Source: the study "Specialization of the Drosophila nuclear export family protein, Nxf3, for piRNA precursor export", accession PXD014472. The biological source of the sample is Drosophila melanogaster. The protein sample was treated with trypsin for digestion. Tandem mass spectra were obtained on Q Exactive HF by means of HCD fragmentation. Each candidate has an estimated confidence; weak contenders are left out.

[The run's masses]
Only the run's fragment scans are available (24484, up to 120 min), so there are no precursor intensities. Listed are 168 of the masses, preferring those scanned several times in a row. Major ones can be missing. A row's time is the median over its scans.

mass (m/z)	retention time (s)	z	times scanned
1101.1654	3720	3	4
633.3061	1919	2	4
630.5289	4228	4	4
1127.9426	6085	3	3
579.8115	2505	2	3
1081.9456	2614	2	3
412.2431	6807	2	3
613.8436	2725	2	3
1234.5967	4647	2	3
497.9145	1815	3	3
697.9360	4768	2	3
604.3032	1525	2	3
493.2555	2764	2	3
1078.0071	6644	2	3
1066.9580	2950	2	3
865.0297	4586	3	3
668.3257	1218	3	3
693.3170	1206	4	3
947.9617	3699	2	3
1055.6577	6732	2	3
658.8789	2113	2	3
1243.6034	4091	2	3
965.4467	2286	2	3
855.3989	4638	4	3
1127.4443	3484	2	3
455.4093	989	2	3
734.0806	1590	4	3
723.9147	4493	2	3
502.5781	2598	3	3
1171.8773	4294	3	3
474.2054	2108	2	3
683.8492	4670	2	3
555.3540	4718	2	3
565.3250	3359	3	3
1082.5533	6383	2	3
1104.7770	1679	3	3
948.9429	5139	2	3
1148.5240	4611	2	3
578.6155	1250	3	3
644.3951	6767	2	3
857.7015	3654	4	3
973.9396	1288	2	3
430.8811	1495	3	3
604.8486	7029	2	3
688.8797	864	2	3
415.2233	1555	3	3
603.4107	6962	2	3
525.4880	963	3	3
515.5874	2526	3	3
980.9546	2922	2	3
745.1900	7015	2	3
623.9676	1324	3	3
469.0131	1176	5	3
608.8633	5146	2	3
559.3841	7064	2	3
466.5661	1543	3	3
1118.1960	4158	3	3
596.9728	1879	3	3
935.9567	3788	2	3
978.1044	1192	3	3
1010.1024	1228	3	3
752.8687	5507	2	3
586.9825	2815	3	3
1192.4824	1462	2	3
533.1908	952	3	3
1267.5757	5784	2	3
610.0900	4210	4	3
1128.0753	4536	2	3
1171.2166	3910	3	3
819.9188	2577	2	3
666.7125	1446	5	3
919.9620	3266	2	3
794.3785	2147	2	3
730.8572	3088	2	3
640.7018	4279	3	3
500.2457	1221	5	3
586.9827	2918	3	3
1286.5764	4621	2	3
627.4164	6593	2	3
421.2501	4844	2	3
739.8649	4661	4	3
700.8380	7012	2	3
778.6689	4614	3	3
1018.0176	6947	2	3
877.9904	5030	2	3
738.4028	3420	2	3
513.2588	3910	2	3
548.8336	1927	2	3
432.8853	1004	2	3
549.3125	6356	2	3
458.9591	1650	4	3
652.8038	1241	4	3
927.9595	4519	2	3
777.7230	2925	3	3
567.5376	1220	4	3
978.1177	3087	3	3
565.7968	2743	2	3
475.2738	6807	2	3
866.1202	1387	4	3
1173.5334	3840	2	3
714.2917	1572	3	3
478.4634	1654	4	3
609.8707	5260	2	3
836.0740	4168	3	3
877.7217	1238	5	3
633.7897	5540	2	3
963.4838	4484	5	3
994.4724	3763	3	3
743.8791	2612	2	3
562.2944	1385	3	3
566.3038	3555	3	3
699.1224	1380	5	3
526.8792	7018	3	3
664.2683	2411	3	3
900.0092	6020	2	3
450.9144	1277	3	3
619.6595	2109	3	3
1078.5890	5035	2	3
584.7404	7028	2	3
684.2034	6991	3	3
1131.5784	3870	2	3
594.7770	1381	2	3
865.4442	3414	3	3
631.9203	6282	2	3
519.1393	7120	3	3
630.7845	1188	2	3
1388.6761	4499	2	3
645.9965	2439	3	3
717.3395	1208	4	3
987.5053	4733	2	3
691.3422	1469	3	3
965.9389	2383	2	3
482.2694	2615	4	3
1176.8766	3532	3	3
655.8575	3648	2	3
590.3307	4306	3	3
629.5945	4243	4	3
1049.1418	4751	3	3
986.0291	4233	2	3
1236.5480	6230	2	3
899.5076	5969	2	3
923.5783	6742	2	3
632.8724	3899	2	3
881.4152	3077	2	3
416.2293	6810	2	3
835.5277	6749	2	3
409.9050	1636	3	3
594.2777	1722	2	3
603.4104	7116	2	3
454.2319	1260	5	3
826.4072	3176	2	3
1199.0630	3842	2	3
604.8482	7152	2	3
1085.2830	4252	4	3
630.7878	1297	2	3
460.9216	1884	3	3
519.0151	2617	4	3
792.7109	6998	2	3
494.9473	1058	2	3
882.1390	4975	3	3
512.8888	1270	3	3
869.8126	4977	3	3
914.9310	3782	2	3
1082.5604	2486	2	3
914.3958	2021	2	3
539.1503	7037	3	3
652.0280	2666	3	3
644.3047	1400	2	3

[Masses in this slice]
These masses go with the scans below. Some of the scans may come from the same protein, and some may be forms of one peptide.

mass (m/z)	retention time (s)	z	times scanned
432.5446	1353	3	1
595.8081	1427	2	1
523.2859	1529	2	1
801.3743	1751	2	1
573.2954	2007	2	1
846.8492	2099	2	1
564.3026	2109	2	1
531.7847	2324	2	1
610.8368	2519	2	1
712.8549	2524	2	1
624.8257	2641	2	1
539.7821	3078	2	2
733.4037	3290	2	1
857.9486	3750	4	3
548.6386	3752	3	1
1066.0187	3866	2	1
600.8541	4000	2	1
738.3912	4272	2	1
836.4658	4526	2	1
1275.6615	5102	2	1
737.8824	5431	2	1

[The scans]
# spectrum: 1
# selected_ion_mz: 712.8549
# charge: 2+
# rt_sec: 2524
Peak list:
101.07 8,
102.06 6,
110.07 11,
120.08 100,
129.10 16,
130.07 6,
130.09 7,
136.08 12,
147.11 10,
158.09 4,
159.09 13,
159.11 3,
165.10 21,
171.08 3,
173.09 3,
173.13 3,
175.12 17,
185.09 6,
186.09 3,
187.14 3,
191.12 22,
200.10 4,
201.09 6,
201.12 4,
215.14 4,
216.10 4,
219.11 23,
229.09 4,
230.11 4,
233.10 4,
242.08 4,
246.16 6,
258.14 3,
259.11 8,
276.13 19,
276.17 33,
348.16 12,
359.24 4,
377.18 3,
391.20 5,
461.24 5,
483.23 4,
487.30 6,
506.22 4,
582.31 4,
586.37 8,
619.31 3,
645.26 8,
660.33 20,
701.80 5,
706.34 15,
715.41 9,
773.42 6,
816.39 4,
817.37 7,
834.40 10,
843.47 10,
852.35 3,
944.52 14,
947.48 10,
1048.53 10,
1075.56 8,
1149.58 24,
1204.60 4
Proposed peptides:
1. FQTTLQSLDDTR: firm, 99%
Protein: HECT-type E3 ubiquitin transferase (HUWE1, X2JF73)
What each peak is: y1 = 175.12 | y2 = 276.17 | y3 = 391.20 | y4 = 506.22 | y6 = 706.34 | y7 = 834.40 | y8 = 947.48 | y9 = 1048.53 | y10 = 1149.58 | b2 = 276.13 | b3 = 377.18 | y1-NH3 = 158.09 | y7-H2O = 816.39 | y7-NH3 = 817.37 | b2-NH3 = 259.11 | internal SL-CO = 173.13 | internal TL-CO = 187.14 | internal SL = 201.12 | internal TL = 215.14 | internal QS = 216.10 | internal QT = 230.11 | imm(Q) = 101.07 | imm(F) = 120.08

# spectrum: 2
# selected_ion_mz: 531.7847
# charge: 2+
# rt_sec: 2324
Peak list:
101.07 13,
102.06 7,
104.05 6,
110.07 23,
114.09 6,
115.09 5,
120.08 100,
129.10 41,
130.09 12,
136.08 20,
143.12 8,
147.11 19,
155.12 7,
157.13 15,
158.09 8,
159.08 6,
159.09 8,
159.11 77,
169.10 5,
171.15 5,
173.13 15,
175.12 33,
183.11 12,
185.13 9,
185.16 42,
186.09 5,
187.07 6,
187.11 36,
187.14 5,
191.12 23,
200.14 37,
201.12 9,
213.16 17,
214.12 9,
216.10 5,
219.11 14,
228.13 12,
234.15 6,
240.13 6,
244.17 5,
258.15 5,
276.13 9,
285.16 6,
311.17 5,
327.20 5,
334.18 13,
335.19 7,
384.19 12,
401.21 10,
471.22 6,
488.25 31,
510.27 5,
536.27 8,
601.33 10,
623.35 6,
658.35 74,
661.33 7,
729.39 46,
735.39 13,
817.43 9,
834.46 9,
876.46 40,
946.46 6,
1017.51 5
Proposed peptides:
1. SVFAGISPER: firm, 99%
Protein: Dolichyl-diphosphooligosaccharide--protein glycosyltransferase subunit DAD1 (Dad1, Q9VLM5)
What each peak is: y1 = 175.12 | y3 = 401.21 | y4 = 488.25 | y5 = 601.33 | y6 = 658.35 | y7 = 729.39 | y8 = 876.46 | b2 = 187.11 | b3 = 334.18 | y1-NH3 = 158.09 | y3-NH3 = 384.19 | y4-NH3 = 471.22 | b2-H2O = 169.10 | a2 = 159.11 | internal IS-CO = 173.13 | internal IS-H2O = 183.11 | internal FA-CO = 191.12 | internal IS = 201.12 | internal FA = 219.11 | internal GIS-H2O = 240.13 | internal GIS = 258.15 | internal FAG = 276.13 | imm(E) = 102.06 | imm(F) = 120.08

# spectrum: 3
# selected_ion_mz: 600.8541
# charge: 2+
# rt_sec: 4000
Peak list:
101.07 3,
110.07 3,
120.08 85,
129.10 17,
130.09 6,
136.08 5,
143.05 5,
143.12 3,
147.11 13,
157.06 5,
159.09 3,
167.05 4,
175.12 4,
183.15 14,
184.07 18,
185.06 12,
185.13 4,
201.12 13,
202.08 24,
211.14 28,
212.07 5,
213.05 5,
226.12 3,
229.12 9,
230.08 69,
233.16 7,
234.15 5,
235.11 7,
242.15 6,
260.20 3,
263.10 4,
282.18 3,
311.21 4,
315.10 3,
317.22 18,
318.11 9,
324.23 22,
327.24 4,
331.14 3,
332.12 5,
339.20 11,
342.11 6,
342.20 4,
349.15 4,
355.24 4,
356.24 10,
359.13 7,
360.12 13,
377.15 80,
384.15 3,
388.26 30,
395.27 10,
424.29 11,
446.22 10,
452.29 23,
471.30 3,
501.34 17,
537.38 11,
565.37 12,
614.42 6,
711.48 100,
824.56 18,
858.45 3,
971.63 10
Proposed peptides:
1. NDFLPLIAGIK: firm, 99%
Protein: Bonus, isoform C (bon, A0A0B4KGE5)
What each peak is: y1 = 147.11 | y2 = 260.20 | y3 = 317.22 | y4 = 388.26 | y5 = 501.34 | y6 = 614.42 | y7 = 711.48 | y7++ = 356.24 | y8 = 824.56 | y9 = 971.63 | b2 = 230.08 | b3 = 377.15 | y1-H2O = 129.10 | y1-NH3 = 130.09 | b2-H2O = 212.07 | b2-NH3 = 213.05 | b3-H2O = 359.13 | b3-NH3 = 360.12 | a2 = 202.08 | a3 = 349.15 | internal LP-CO = 183.15 | internal IA = 185.13 | internal LP = 211.14 | internal DF-CO = 235.11 | internal IAG = 242.15 | internal DF = 263.10 | internal LPL = 324.23 | internal LIAG = 355.24 | internal PLIA = 395.27 | internal PLIAG = 452.29 | internal FLPL = 471.30 | internal PLIAGI = 565.37 | imm(F) = 120.08

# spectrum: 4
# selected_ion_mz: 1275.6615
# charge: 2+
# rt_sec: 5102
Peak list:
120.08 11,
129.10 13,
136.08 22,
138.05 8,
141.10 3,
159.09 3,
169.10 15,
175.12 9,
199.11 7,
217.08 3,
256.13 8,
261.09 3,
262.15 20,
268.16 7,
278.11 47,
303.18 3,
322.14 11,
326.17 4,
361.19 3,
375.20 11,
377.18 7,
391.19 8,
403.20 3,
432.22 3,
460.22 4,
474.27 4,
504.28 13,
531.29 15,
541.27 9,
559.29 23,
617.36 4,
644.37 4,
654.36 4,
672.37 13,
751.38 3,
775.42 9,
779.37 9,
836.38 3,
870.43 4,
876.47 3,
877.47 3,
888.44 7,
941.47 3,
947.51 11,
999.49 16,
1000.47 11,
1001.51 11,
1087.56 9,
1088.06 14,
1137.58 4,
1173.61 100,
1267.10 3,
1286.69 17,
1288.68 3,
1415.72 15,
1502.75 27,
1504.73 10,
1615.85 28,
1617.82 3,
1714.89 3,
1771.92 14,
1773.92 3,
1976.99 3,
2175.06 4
Proposed peptides:
1. YNVPTGFGVLSEIPEATSAILESR: firm, 99%
Protein: PAT complex subunit CCDC47 (Dmel\CG17593, Q9VQR9)
What each peak is: y1 = 175.12 | y2 = 262.15 | y3 = 391.19 | y4 = 504.28 | y5 = 617.36 | y7 = 775.42 | y8 = 876.47 | y9 = 947.51 | y11 = 1173.61 | y12 = 1286.69 | y13 = 1415.72 | y14 = 1502.75 | y15 = 1615.85 | y16 = 1714.89 | y17 = 1771.92 | y21++ = 1087.56 | b2 = 278.11 | b3 = 377.18 | b7 = 779.37 | b8 = 836.38 | y17-H2O++ = 877.47 | b2-NH3 = 261.09 | a7 = 751.38 | internal PT = 199.11 | internal SE = 217.08 | internal PTG = 256.13 | internal GFGV = 361.19 | internal PTGF = 403.20 | internal PTGFG = 460.22 | internal PTGFGV = 559.29 | imm(F) = 120.08 | imm(Y) = 136.08 | y21++ isotope = 1088.06

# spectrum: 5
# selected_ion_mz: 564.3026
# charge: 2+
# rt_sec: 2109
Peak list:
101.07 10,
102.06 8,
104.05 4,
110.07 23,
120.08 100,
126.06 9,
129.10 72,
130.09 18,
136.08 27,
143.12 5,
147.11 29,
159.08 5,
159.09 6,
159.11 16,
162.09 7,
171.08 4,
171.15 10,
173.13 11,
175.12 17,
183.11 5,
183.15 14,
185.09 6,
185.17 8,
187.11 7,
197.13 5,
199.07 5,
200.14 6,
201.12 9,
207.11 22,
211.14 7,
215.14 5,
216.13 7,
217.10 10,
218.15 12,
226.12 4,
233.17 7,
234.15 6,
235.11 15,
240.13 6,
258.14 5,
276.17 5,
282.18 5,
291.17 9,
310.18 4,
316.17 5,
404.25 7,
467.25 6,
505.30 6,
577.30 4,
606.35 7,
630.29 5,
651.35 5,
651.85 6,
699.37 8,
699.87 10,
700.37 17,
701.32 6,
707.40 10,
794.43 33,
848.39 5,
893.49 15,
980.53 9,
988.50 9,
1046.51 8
Proposed peptides:
1. FSVSTTTLGSK: firm, 99%
Protein: HECT-type E3 ubiquitin transferase (HUWE1, X2JF73)
What each peak is: y1 = 147.11 | y2 = 234.15 | y3 = 291.17 | y4 = 404.25 | y5 = 505.30 | y6 = 606.35 | y7 = 707.40 | y8 = 794.43 | y9 = 893.49 | y10 = 980.53 | b2 = 235.11 | y1-H2O = 129.10 | y1-NH3 = 130.09 | y2-H2O = 216.13 | b2-H2O = 217.10 | b3-H2O = 316.17 | a2 = 207.11 | internal SV-CO = 159.11 | internal SV = 187.11 | internal TL-H2O = 197.13 | internal TL = 215.14 | internal LGS-H2O = 240.13 | internal LGS = 258.14 | imm(F) = 120.08

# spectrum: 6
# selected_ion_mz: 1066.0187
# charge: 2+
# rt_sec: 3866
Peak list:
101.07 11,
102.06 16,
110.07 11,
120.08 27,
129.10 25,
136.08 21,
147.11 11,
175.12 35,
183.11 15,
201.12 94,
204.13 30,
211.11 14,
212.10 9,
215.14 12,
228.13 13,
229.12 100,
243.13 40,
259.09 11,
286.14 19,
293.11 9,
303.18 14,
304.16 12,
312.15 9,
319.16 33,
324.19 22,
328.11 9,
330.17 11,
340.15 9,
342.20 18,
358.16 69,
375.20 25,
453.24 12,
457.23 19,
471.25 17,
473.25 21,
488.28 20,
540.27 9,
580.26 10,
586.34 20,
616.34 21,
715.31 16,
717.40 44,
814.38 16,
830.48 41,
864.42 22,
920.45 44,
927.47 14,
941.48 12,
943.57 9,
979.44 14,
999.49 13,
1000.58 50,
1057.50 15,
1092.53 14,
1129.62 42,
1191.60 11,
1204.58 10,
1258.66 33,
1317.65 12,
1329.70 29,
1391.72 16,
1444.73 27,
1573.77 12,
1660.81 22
Proposed peptides:
1. EVLESEDAEEGLLTQLAER: good, 90%
Protein: LD24646p (pch2, Q8SX76)
What each peak is: y1 = 175.12 | y2 = 304.16 | y3 = 375.20 | y4 = 488.28 | y5 = 616.34 | y6 = 717.40 | y7 = 830.48 | y8 = 943.57 | y9 = 1000.58 | y10 = 1129.62 | y11 = 1258.66 | y12 = 1329.70 | y13 = 1444.73 | y14 = 1573.77 | y15 = 1660.81 | b2 = 229.12 | b3 = 342.20 | b4 = 471.25 | b2-H2O = 211.11 | b3-H2O = 324.19 | b4-H2O = 453.24 | b5-H2O = 540.27 | a1 = 102.06 | a2 = 201.12 | p-NH3++ = 1057.50 | internal LT = 215.14 | internal LE = 243.13 | internal EE = 259.09 | internal LES-H2O = 312.15 | internal LES = 330.17 | imm(Q) = 101.07

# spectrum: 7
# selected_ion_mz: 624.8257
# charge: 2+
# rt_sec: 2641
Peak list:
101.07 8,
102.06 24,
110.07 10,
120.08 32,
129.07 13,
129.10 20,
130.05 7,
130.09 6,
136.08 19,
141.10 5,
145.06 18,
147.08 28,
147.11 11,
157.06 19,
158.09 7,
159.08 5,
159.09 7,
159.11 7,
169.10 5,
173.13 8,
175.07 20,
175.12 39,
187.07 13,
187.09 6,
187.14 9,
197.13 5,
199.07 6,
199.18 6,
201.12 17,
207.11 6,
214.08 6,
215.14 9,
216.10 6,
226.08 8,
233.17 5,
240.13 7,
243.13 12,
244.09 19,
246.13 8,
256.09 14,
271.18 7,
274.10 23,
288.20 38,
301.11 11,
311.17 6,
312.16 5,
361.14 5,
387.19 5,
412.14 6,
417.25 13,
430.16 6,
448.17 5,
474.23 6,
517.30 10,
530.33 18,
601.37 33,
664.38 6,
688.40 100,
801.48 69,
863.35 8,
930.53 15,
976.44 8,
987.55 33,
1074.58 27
Proposed peptides:
1. SSSGELSALELR: firm, 99%
Protein: Bonus, isoform C (bon, A0A0B4KGE5)
What each peak is: y1 = 175.12 | y2 = 288.20 | y3 = 417.25 | y4 = 530.33 | y5 = 601.37 | y6 = 688.40 | y7 = 801.48 | y8 = 930.53 | y9 = 987.55 | y10 = 1074.58 | b2 = 175.07 | b5 = 448.17 | y1-NH3 = 158.09 | y2-NH3 = 271.18 | b2-H2O = 157.06 | b3-H2O = 244.09 | b4-H2O = 301.11 | b5-H2O = 430.16 | a2 = 147.08 | internal SG = 145.06 | internal SA = 159.08 | internal LS-CO = 173.13 | internal GE = 187.07 | internal LS = 201.12 | internal EL-CO = 215.14 | internal EL = 243.13 | internal SGE-H2O = 256.09 | internal SGE = 274.10 | internal SSGE = 361.14 | internal SGEL = 387.19 | imm(E) = 102.06

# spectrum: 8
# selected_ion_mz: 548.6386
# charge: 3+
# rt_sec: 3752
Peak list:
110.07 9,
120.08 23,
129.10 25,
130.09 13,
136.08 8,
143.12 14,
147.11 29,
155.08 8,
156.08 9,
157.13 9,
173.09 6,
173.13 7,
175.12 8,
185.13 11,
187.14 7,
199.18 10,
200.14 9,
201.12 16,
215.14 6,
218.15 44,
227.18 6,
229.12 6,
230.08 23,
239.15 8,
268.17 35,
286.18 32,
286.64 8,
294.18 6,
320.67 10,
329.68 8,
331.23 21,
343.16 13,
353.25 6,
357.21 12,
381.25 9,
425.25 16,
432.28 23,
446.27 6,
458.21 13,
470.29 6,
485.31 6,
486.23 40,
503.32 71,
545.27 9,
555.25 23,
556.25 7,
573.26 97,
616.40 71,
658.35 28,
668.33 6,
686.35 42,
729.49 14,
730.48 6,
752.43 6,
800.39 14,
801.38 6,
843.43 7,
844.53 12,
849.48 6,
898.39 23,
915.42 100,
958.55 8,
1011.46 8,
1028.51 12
Proposed peptides:
1. VRDDSINDLIATIAK: firm, 99%
Protein: Bonus, isoform C (bon, A0A0B4KGE5)
What each peak is: y1 = 147.11 | y2 = 218.15 | y3 = 331.23 | y4 = 432.28 | y5 = 503.32 | y6 = 616.40 | y7 = 729.49 | b4 = 486.23 | b5 = 573.26 | b6 = 686.35 | b7 = 800.39 | b8 = 915.42 | b8++ = 458.21 | b9 = 1028.51 | y1-H2O = 129.10 | y1-NH3 = 130.09 | y2-H2O = 200.14 | y2-NH3 = 201.12 | y5-H2O = 485.31 | b2-NH3 = 239.15 | b2-NH3++ = 120.08 | b5-H2O = 555.25 | b6-H2O = 668.33 | b8-NH3 = 898.39 | a5 = 545.27 | a6 = 658.35 | internal AT-H2O = 155.08 | internal IA-CO = 157.13 | internal AT = 173.09 | internal IA = 185.13 | internal TI-CO = 187.14 | internal LI-CO = 199.18 | internal TI = 215.14 | internal LI = 227.18 | internal DL = 229.12 | internal ND = 230.08 | internal IAT-H2O = 268.17 | internal IAT = 286.18 | internal IND = 343.16 | internal ATIA = 357.21

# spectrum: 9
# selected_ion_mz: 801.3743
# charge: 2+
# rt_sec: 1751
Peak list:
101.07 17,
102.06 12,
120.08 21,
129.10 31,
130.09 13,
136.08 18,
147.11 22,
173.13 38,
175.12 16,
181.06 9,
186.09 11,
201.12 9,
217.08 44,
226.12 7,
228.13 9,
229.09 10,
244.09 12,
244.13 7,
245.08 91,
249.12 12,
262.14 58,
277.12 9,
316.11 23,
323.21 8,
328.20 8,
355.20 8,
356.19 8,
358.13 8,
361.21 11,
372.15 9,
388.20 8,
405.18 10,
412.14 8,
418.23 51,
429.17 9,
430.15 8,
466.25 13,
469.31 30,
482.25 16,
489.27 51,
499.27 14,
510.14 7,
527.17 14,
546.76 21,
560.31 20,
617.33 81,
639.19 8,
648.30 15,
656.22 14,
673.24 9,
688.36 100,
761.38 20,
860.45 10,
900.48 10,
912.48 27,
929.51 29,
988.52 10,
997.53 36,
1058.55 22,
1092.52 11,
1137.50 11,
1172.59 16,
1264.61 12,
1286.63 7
Proposed peptides:
1. DEANNEQLAGAAGVDK: firm, 99%
Protein: Bonus, isoform C (bon, A0A0B4KGE5)
What each peak is: y1 = 147.11 | y2 = 262.14 | y3 = 361.21 | y4 = 418.23 | y5 = 489.27 | y6 = 560.31 | y7 = 617.33 | y8 = 688.36 | y10 = 929.51 | y11 = 1058.55 | y12 = 1172.59 | y13 = 1286.63 | b2 = 245.08 | b3 = 316.11 | b4 = 430.15 | b6 = 673.24 | y1-H2O = 129.10 | y1-NH3 = 130.09 | y2-H2O = 244.13 | y10-NH3 = 912.48 | b4-H2O = 412.14 | b5-NH3 = 527.17 | b6-NH3 = 656.22 | a2 = 217.08 | internal AN = 186.09 | internal AGV = 228.13 | internal NN = 229.09 | internal NE = 244.09 | internal NNE = 358.13 | internal NEQ = 372.15 | imm(Q) = 101.07 | imm(E) = 102.06

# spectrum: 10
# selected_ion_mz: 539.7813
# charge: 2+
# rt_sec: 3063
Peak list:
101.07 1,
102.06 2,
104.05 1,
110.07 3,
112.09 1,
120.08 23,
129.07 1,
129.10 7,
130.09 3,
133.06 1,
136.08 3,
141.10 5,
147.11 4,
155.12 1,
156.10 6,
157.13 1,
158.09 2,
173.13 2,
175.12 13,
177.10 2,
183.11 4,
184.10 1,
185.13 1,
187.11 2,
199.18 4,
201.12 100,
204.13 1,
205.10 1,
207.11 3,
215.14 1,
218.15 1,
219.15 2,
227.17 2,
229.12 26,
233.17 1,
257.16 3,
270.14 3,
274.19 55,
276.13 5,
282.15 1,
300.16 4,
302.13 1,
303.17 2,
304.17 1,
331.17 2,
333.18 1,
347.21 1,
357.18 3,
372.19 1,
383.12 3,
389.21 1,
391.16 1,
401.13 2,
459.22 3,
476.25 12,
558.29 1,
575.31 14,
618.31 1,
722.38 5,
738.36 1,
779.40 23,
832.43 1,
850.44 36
Proposed peptides:
1. DIAGFVSDVR: firm, 99%
Protein: Bonus, isoform C (bon, A0A0B4KGE5)
What each peak is: y1 = 175.12 | y2 = 274.19 | y3 = 389.21 | y4 = 476.25 | y5 = 575.31 | y6 = 722.38 | y7 = 779.40 | y8 = 850.44 | b2 = 229.12 | b3 = 300.16 | b4 = 357.18 | y1-NH3 = 158.09 | y2-NH3 = 257.16 | y3-NH3 = 372.19 | y4-NH3 = 459.22 | y5-NH3 = 558.29 | y8-H2O = 832.43 | b3-H2O = 282.15 | a2 = 201.12 | internal AG-CO = 101.07 | internal AG = 129.07 | internal IA-CO = 157.13 | internal GF-CO = 177.10 | internal IA = 185.13 | internal VS = 187.11 | internal GF = 205.10 | internal AGF = 276.13 | internal VSD = 302.13 | internal GFV = 304.17 | imm(R-NH3) = 112.09 | imm(F) = 120.08

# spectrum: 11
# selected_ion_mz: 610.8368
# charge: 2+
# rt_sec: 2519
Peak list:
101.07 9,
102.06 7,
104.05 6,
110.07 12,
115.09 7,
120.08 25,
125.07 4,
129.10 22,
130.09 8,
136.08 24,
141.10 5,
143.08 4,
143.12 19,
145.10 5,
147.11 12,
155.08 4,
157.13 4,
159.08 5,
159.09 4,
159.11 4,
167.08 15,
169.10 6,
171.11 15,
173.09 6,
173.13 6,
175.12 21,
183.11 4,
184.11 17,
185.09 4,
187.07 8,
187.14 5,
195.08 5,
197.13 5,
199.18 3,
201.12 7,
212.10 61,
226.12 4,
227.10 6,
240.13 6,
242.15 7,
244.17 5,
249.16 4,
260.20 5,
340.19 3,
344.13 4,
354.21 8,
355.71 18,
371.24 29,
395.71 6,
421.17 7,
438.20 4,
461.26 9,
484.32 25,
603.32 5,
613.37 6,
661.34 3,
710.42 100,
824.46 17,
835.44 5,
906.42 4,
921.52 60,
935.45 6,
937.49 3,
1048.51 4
Proposed peptides:
1. ADIPNPEIPVR: firm, 99%
Protein: Bonus, isoform C (bon, A0A0B4KGE5)
What each peak is: y1 = 175.12 | y3 = 371.24 | y4 = 484.32 | y5 = 613.37 | y6 = 710.42 | y6++ = 355.71 | y7 = 824.46 | y8 = 921.52 | y8++ = 461.26 | b2 = 187.07 | y3-NH3 = 354.21 | a2 = 159.08 | internal PN-CO = 184.11 | internal PV = 197.13 | internal PN = 212.10 | internal PE = 227.10 | internal PEI = 340.19 | internal PNPE = 438.20 | imm(E) = 102.06

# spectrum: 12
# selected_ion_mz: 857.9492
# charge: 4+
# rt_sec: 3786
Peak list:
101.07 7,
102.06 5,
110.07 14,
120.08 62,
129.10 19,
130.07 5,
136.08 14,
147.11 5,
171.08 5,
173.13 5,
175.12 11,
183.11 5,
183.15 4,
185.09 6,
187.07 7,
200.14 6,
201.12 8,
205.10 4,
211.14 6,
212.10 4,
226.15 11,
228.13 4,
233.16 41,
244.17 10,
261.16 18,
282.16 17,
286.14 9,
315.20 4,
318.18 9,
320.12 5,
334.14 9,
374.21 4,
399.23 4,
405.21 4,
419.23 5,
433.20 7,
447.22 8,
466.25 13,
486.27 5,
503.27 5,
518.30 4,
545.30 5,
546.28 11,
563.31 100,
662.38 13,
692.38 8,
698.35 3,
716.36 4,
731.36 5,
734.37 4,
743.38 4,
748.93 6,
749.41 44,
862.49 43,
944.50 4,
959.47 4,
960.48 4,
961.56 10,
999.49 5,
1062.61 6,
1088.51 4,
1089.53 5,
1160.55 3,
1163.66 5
Proposed peptides: unknown

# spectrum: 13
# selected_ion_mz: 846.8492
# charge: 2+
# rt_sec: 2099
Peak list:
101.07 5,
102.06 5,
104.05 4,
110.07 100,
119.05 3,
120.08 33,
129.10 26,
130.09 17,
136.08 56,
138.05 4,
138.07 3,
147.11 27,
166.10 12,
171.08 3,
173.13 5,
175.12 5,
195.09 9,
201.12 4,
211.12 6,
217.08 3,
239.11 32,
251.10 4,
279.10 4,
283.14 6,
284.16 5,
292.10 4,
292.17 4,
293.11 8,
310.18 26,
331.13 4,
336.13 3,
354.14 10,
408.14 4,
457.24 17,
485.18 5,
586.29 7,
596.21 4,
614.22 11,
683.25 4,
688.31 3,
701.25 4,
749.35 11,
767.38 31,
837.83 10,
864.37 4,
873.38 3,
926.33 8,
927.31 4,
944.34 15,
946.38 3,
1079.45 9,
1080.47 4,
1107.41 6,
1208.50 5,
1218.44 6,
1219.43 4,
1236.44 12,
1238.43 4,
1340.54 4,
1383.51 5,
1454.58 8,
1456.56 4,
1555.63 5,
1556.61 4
Proposed peptides:
1. HTDMESQDYEFYK: firm, 99%
Protein: HECT-type E3 ubiquitin transferase (HUWE1, X2JF73)
What each peak is: y1 = 147.11 | y2 = 310.18 | y3 = 457.24 | y4 = 586.29 | y5 = 749.35 | y6 = 864.37 | y8 = 1079.45 | y9 = 1208.50 | y11 = 1454.58 | y12 = 1555.63 | b2 = 239.11 | b3 = 354.14 | b4 = 485.18 | b5 = 614.22 | b6 = 701.25 | b8 = 944.34 | b9 = 1107.41 | b10 = 1236.44 | b11 = 1383.51 | y1-H2O = 129.10 | y1-NH3 = 130.09 | y2-H2O = 292.17 | b3-H2O = 336.13 | b5-H2O = 596.21 | b6-H2O = 683.25 | b8-H2O = 926.33 | b8-NH3 = 927.31 | b10-H2O = 1218.44 | b10-NH3 = 1219.43 | a2 = 211.12 | p-H2O++ = 837.83 | internal TD = 217.08 | internal DY-CO = 251.10 | internal DY = 279.10 | internal YE = 293.11 | internal SQD = 331.13 | internal DYE = 408.14 | imm(Q) = 101.07 | imm(E) = 102.06 | imm(M) = 104.05 | imm(H) = 110.07 | imm(F) = 120.08 | imm(Y) = 136.08

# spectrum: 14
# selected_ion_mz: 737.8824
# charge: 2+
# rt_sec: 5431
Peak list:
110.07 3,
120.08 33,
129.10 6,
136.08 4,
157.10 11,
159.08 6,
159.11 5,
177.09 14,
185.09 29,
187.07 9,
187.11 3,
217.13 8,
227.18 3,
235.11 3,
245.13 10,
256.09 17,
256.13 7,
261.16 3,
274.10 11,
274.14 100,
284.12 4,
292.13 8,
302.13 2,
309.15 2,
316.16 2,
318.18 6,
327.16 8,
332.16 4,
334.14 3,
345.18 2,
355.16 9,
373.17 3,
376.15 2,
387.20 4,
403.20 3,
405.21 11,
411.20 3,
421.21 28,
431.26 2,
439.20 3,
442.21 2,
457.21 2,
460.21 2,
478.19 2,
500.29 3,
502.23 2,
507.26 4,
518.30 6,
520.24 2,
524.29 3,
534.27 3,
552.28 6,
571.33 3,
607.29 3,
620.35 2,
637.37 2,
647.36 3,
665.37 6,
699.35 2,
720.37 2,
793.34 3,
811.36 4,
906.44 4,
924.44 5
Proposed peptides: unassigned

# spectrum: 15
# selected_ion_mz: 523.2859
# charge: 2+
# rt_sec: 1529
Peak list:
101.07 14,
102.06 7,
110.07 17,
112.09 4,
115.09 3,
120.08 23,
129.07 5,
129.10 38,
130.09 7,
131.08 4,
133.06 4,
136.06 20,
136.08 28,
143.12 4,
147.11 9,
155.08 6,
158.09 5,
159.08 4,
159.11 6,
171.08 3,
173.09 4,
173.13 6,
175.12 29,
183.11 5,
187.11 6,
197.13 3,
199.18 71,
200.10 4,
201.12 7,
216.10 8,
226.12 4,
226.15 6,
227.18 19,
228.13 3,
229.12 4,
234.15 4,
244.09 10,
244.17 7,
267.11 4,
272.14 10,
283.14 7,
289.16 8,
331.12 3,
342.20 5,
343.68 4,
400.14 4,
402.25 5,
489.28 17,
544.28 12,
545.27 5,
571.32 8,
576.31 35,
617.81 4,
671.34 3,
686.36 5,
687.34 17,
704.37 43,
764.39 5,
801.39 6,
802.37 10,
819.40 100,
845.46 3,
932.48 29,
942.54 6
Proposed peptides:
1. ILDQSSINR: firm, 99%
Protein: DnaJ homolog shv (shv, Q9VPQ2)
What each peak is: y1 = 175.12 | y2 = 289.16 | y3 = 402.25 | y4 = 489.28 | y5 = 576.31 | y6 = 704.37 | y7 = 819.40 | y8 = 932.48 | b2 = 227.18 | b3 = 342.20 | y1-NH3 = 158.09 | y2-NH3 = 272.14 | y6-H2O = 686.36 | y6-NH3 = 687.34 | y6-H2O++ = 343.68 | y7-H2O = 801.39 | y7-NH3 = 802.37 | a2 = 199.18 | internal SI-CO = 173.13 | internal SI-H2O = 183.11 | internal SI = 201.12 | internal QS = 216.10 | internal IN = 228.13 | internal DQ = 244.09 | internal DQS = 331.12 | imm(Q) = 101.07 | imm(R-NH3) = 112.09

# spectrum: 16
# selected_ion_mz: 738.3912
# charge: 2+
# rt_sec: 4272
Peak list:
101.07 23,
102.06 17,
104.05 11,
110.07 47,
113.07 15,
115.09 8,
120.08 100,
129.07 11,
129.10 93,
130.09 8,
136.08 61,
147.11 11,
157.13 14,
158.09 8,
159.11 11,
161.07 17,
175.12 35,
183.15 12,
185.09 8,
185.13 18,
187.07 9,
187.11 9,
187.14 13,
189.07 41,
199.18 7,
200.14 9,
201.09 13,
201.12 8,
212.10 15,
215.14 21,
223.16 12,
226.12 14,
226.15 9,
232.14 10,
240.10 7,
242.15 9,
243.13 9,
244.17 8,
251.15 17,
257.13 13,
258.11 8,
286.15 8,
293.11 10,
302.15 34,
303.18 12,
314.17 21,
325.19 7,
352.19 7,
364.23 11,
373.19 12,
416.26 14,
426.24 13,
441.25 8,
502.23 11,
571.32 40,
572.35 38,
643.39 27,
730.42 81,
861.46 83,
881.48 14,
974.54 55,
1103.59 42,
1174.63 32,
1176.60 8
Proposed peptides:
1. GMLAELMSAGVLQR: firm, 99%
Protein: LD24646p (pch2, Q8SX76)
What each peak is: y1 = 175.12 | y2 = 303.18 | y3 = 416.26 | y5 = 572.35 | y6 = 643.39 | y7 = 730.42 | y8 = 861.46 | y9 = 974.54 | y10 = 1103.59 | y11 = 1174.63 | b2 = 189.07 | b3 = 302.15 | b4 = 373.19 | b5 = 502.23 | y1-NH3 = 158.09 | y2-NH3 = 286.15 | a2 = 161.07 | internal AG = 129.07 | internal LA-CO = 157.13 | internal LA = 185.13 | internal AE = 201.09 | internal LQ = 242.15 | internal LAE = 314.17 | imm(Q) = 101.07 | imm(E) = 102.06 | imm(M) = 104.05

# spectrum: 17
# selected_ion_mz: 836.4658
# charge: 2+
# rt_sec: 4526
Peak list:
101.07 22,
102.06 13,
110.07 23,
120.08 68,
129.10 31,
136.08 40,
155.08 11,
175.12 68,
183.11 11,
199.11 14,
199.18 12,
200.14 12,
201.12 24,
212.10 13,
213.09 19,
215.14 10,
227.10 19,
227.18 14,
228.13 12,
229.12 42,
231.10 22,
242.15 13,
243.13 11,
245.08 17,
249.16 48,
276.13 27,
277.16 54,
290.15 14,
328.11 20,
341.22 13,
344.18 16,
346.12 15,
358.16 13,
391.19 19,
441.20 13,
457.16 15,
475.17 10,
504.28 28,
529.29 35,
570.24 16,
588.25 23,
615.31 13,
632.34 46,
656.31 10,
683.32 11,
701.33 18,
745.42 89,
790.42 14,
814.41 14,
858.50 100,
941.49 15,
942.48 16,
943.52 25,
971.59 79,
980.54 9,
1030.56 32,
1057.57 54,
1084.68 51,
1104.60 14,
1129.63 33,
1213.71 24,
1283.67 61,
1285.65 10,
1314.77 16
Proposed peptides:
1. LDETELLLLQLTDR: firm, 99%
Protein: HECT-type E3 ubiquitin transferase (HUWE1, X2JF73)
What each peak is: y1 = 175.12 | y2 = 290.15 | y3 = 391.19 | y4 = 504.28 | y5 = 632.34 | y6 = 745.42 | y7 = 858.50 | y8 = 971.59 | y9 = 1084.68 | y10 = 1213.71 | y11 = 1314.77 | b2 = 229.12 | b3 = 358.16 | b5 = 588.25 | b6 = 701.33 | y5-NH3 = 615.31 | b4-H2O = 441.20 | b5-H2O = 570.24 | b6-H2O = 683.32 | a2 = 201.12 | internal LL-CO = 199.18 | internal ET-H2O = 213.09 | internal LT = 215.14 | internal LL = 227.18 | internal ET = 231.10 | internal LQ = 242.15 | internal EL = 243.13 | internal DE = 245.08 | internal DET-H2O = 328.11 | internal TEL = 344.18 | internal DET = 346.12 | internal DETE = 475.17 | imm(Q) = 101.07 | imm(E) = 102.06

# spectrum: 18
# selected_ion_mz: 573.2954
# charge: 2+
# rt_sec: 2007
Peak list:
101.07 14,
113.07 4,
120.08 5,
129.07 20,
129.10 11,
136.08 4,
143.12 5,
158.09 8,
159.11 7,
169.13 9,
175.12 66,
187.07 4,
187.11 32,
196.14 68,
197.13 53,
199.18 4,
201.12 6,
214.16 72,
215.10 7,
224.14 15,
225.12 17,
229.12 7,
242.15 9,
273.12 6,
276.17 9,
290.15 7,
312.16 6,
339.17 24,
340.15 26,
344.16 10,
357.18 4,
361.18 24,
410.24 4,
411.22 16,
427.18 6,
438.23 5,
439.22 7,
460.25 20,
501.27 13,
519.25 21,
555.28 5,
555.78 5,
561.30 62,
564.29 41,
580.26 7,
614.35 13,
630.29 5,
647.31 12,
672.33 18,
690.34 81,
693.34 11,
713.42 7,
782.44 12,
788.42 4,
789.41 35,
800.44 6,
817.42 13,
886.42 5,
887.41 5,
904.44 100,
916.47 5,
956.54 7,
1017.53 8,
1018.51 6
Proposed peptides:
1. QIDVETVADR: firm, 99%
Protein: Cofilin/actin-depolymerizing factor homolog (tsr, P45594)
What each peak is: y1 = 175.12 | y2 = 290.15 | y3 = 361.18 | y4 = 460.25 | y5 = 561.30 | y6 = 690.34 | y7 = 789.41 | y8 = 904.44 | y9 = 1017.53 | b2 = 242.15 | b3 = 357.18 | y1-NH3 = 158.09 | y2-NH3 = 273.12 | y3-NH3 = 344.16 | y6-H2O = 672.33 | y8-H2O = 886.42 | y8-NH3 = 887.41 | b2-H2O = 224.14 | b2-NH3 = 225.12 | b3-H2O = 339.17 | b3-NH3 = 340.15 | b4-H2O = 438.23 | b4-NH3 = 439.22 | a1 = 101.07 | a2 = 214.16 | p-H2O++ = 564.29 | internal AD = 187.07 | internal DV-CO = 187.11 | internal TV = 201.12 | internal DV = 215.10 | internal ID = 229.12

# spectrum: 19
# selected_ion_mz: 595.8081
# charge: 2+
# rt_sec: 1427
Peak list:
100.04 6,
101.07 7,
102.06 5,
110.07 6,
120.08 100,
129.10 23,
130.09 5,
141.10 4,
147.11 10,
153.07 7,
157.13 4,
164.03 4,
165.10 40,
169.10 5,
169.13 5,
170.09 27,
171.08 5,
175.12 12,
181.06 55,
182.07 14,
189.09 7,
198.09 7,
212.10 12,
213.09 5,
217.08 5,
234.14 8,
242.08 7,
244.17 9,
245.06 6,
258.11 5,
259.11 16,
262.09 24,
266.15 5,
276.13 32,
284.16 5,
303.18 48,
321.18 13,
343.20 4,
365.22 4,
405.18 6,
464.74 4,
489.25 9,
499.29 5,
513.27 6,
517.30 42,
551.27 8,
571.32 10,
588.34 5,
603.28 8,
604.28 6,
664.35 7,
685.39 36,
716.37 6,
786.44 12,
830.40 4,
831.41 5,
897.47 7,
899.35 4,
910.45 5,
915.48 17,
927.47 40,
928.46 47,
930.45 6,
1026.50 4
Proposed peptides:
1. FQETPAPVSSK: firm, 99%
Protein: HECT-type E3 ubiquitin transferase (HUWE1, X2JF73)
What each peak is: y1 = 147.11 | y2 = 234.14 | y3 = 321.18 | y5 = 517.30 | y6 = 588.34 | y7 = 685.39 | y7++ = 343.20 | y8 = 786.44 | y9 = 915.48 | b2 = 276.13 | b3 = 405.18 | y1-H2O = 129.10 | y1-NH3 = 130.09 | y5-H2O = 499.29 | y9-H2O = 897.47 | y10-H2O++ = 513.27 | b2-NH3 = 259.11 | internal PAP = 266.15 | internal PVS = 284.16 | internal PAPV = 365.22 | imm(Q) = 101.07 | imm(E) = 102.06 | imm(F) = 120.08

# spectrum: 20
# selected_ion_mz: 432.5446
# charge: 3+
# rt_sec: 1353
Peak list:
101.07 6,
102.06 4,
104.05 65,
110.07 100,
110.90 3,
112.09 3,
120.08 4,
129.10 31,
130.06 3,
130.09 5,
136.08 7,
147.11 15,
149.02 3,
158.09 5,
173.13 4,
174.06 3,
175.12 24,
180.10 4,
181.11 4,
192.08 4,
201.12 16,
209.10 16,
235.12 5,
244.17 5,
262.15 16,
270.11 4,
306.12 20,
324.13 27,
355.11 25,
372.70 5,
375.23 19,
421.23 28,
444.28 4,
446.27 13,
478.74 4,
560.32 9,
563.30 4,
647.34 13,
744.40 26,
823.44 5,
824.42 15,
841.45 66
Proposed peptides:
1. MDAHPPSNALSR: firm, 99%
Protein: HECT-type E3 ubiquitin transferase (HUWE1, X2JF73)
What each peak is: y1 = 175.12 | y2 = 262.15 | y3 = 375.23 | y4 = 446.27 | y5 = 560.32 | y6 = 647.34 | y7 = 744.40 | y7++ = 372.70 | y8 = 841.45 | y8++ = 421.23 | y1-NH3 = 158.09 | y8-H2O = 823.44 | y8-NH3 = 824.42 | internal LS-CO = 173.13 | internal AH-CO = 181.11 | internal LS = 201.12 | internal AH = 209.10 | internal HP = 235.12 | internal DAH = 324.13 | imm(M) = 104.05 | imm(H) = 110.07 | imm(R-NH3) = 112.09

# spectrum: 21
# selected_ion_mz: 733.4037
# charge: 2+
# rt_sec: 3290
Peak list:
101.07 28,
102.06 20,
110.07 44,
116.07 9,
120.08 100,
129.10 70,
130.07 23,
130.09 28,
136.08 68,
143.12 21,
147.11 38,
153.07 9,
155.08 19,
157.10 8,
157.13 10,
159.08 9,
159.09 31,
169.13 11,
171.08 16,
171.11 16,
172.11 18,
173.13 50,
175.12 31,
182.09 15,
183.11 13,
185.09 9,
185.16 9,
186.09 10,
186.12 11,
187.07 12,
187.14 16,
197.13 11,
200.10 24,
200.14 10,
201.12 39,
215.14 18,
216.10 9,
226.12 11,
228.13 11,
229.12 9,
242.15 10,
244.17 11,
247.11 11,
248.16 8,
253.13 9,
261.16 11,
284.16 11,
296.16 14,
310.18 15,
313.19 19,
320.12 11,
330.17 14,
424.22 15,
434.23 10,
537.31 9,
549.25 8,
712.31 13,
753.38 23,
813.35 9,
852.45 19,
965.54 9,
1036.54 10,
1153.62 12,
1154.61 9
Proposed peptides:
1. QALSTLVSEINYK: firm, 99%
Protein: Bonus, isoform C (bon, A0A0B4KGE5)
What each peak is: y1 = 147.11 | y2 = 310.18 | y3 = 424.22 | y4 = 537.31 | y6 = 753.38 | y7 = 852.45 | y8 = 965.54 | y10 = 1153.62 | b2 = 200.10 | b3 = 313.19 | y1-H2O = 129.10 | y1-NH3 = 130.09 | b2-H2O = 182.09 | b3-NH3 = 296.16 | a1 = 101.07 | a2 = 172.11 | internal SEI = 330.17 | imm(E) = 102.06 | imm(Y) = 136.08

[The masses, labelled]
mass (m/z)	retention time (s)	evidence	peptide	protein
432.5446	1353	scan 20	MDAHPPSNALSR	HUWE1
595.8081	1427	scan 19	FQETPAPVSSK	HUWE1
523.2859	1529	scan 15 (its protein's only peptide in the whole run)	ILDQSSINR	shv (rests on one peptide)
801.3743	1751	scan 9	DEANNEQLAGAAGVDK	bon
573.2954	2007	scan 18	QIDVETVADR	tsr
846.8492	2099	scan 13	HTDMESQDYEFYK	HUWE1
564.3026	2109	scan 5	FSVSTTTLGSK	HUWE1
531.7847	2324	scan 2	SVFAGISPER	Dad1
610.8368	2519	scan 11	ADIPNPEIPVR	bon
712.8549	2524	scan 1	FQTTLQSLDDTR	HUWE1
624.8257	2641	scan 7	SSSGELSALELR	bon
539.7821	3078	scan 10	DIAGFVSDVR	bon
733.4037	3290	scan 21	QALSTLVSEINYK	bon
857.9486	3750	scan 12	not assigned	-
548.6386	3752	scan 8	VRDDSINDLIATIAK	bon
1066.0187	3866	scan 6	EVLESEDAEEGLLTQLAER	pch2
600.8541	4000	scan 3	NDFLPLIAGIK	bon
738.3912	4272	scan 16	GMLAELMSAGVLQR	pch2
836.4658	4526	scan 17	LDETELLLLQLTDR	HUWE1
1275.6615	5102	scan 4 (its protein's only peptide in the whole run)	YNVPTGFGVLSEIPEATSAILESR	PAT complex subunit CCDC47 (Q9VQR9) (rests on one peptide)
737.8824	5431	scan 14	not assigned	-

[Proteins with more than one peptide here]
- Scans 1, 5, 13, 17, 19 and 20: 6 peptides of HECT-type E3 ubiquitin transferase (HUWE1, X2JF73). These scans cover residues 2206-2216, 2442-2452, 3408-3421, 3810-3833 and 4920-4932 of its 5151 residues.
- Scans 3, 7, 8, 9, 10, 11 and 21: 7 peptides of Bonus, isoform C (bon, A0A0B4KGE5). These scans cover residues 10-20, 221-236, 285-297, 411-421, 838-852, 958-969 and 1026-1035 of its 1207 residues.
- Scans 6 and 16: 2 peptides of LD24646p (pch2, Q8SX76). These scans cover residues 326-358 of its 421 residues.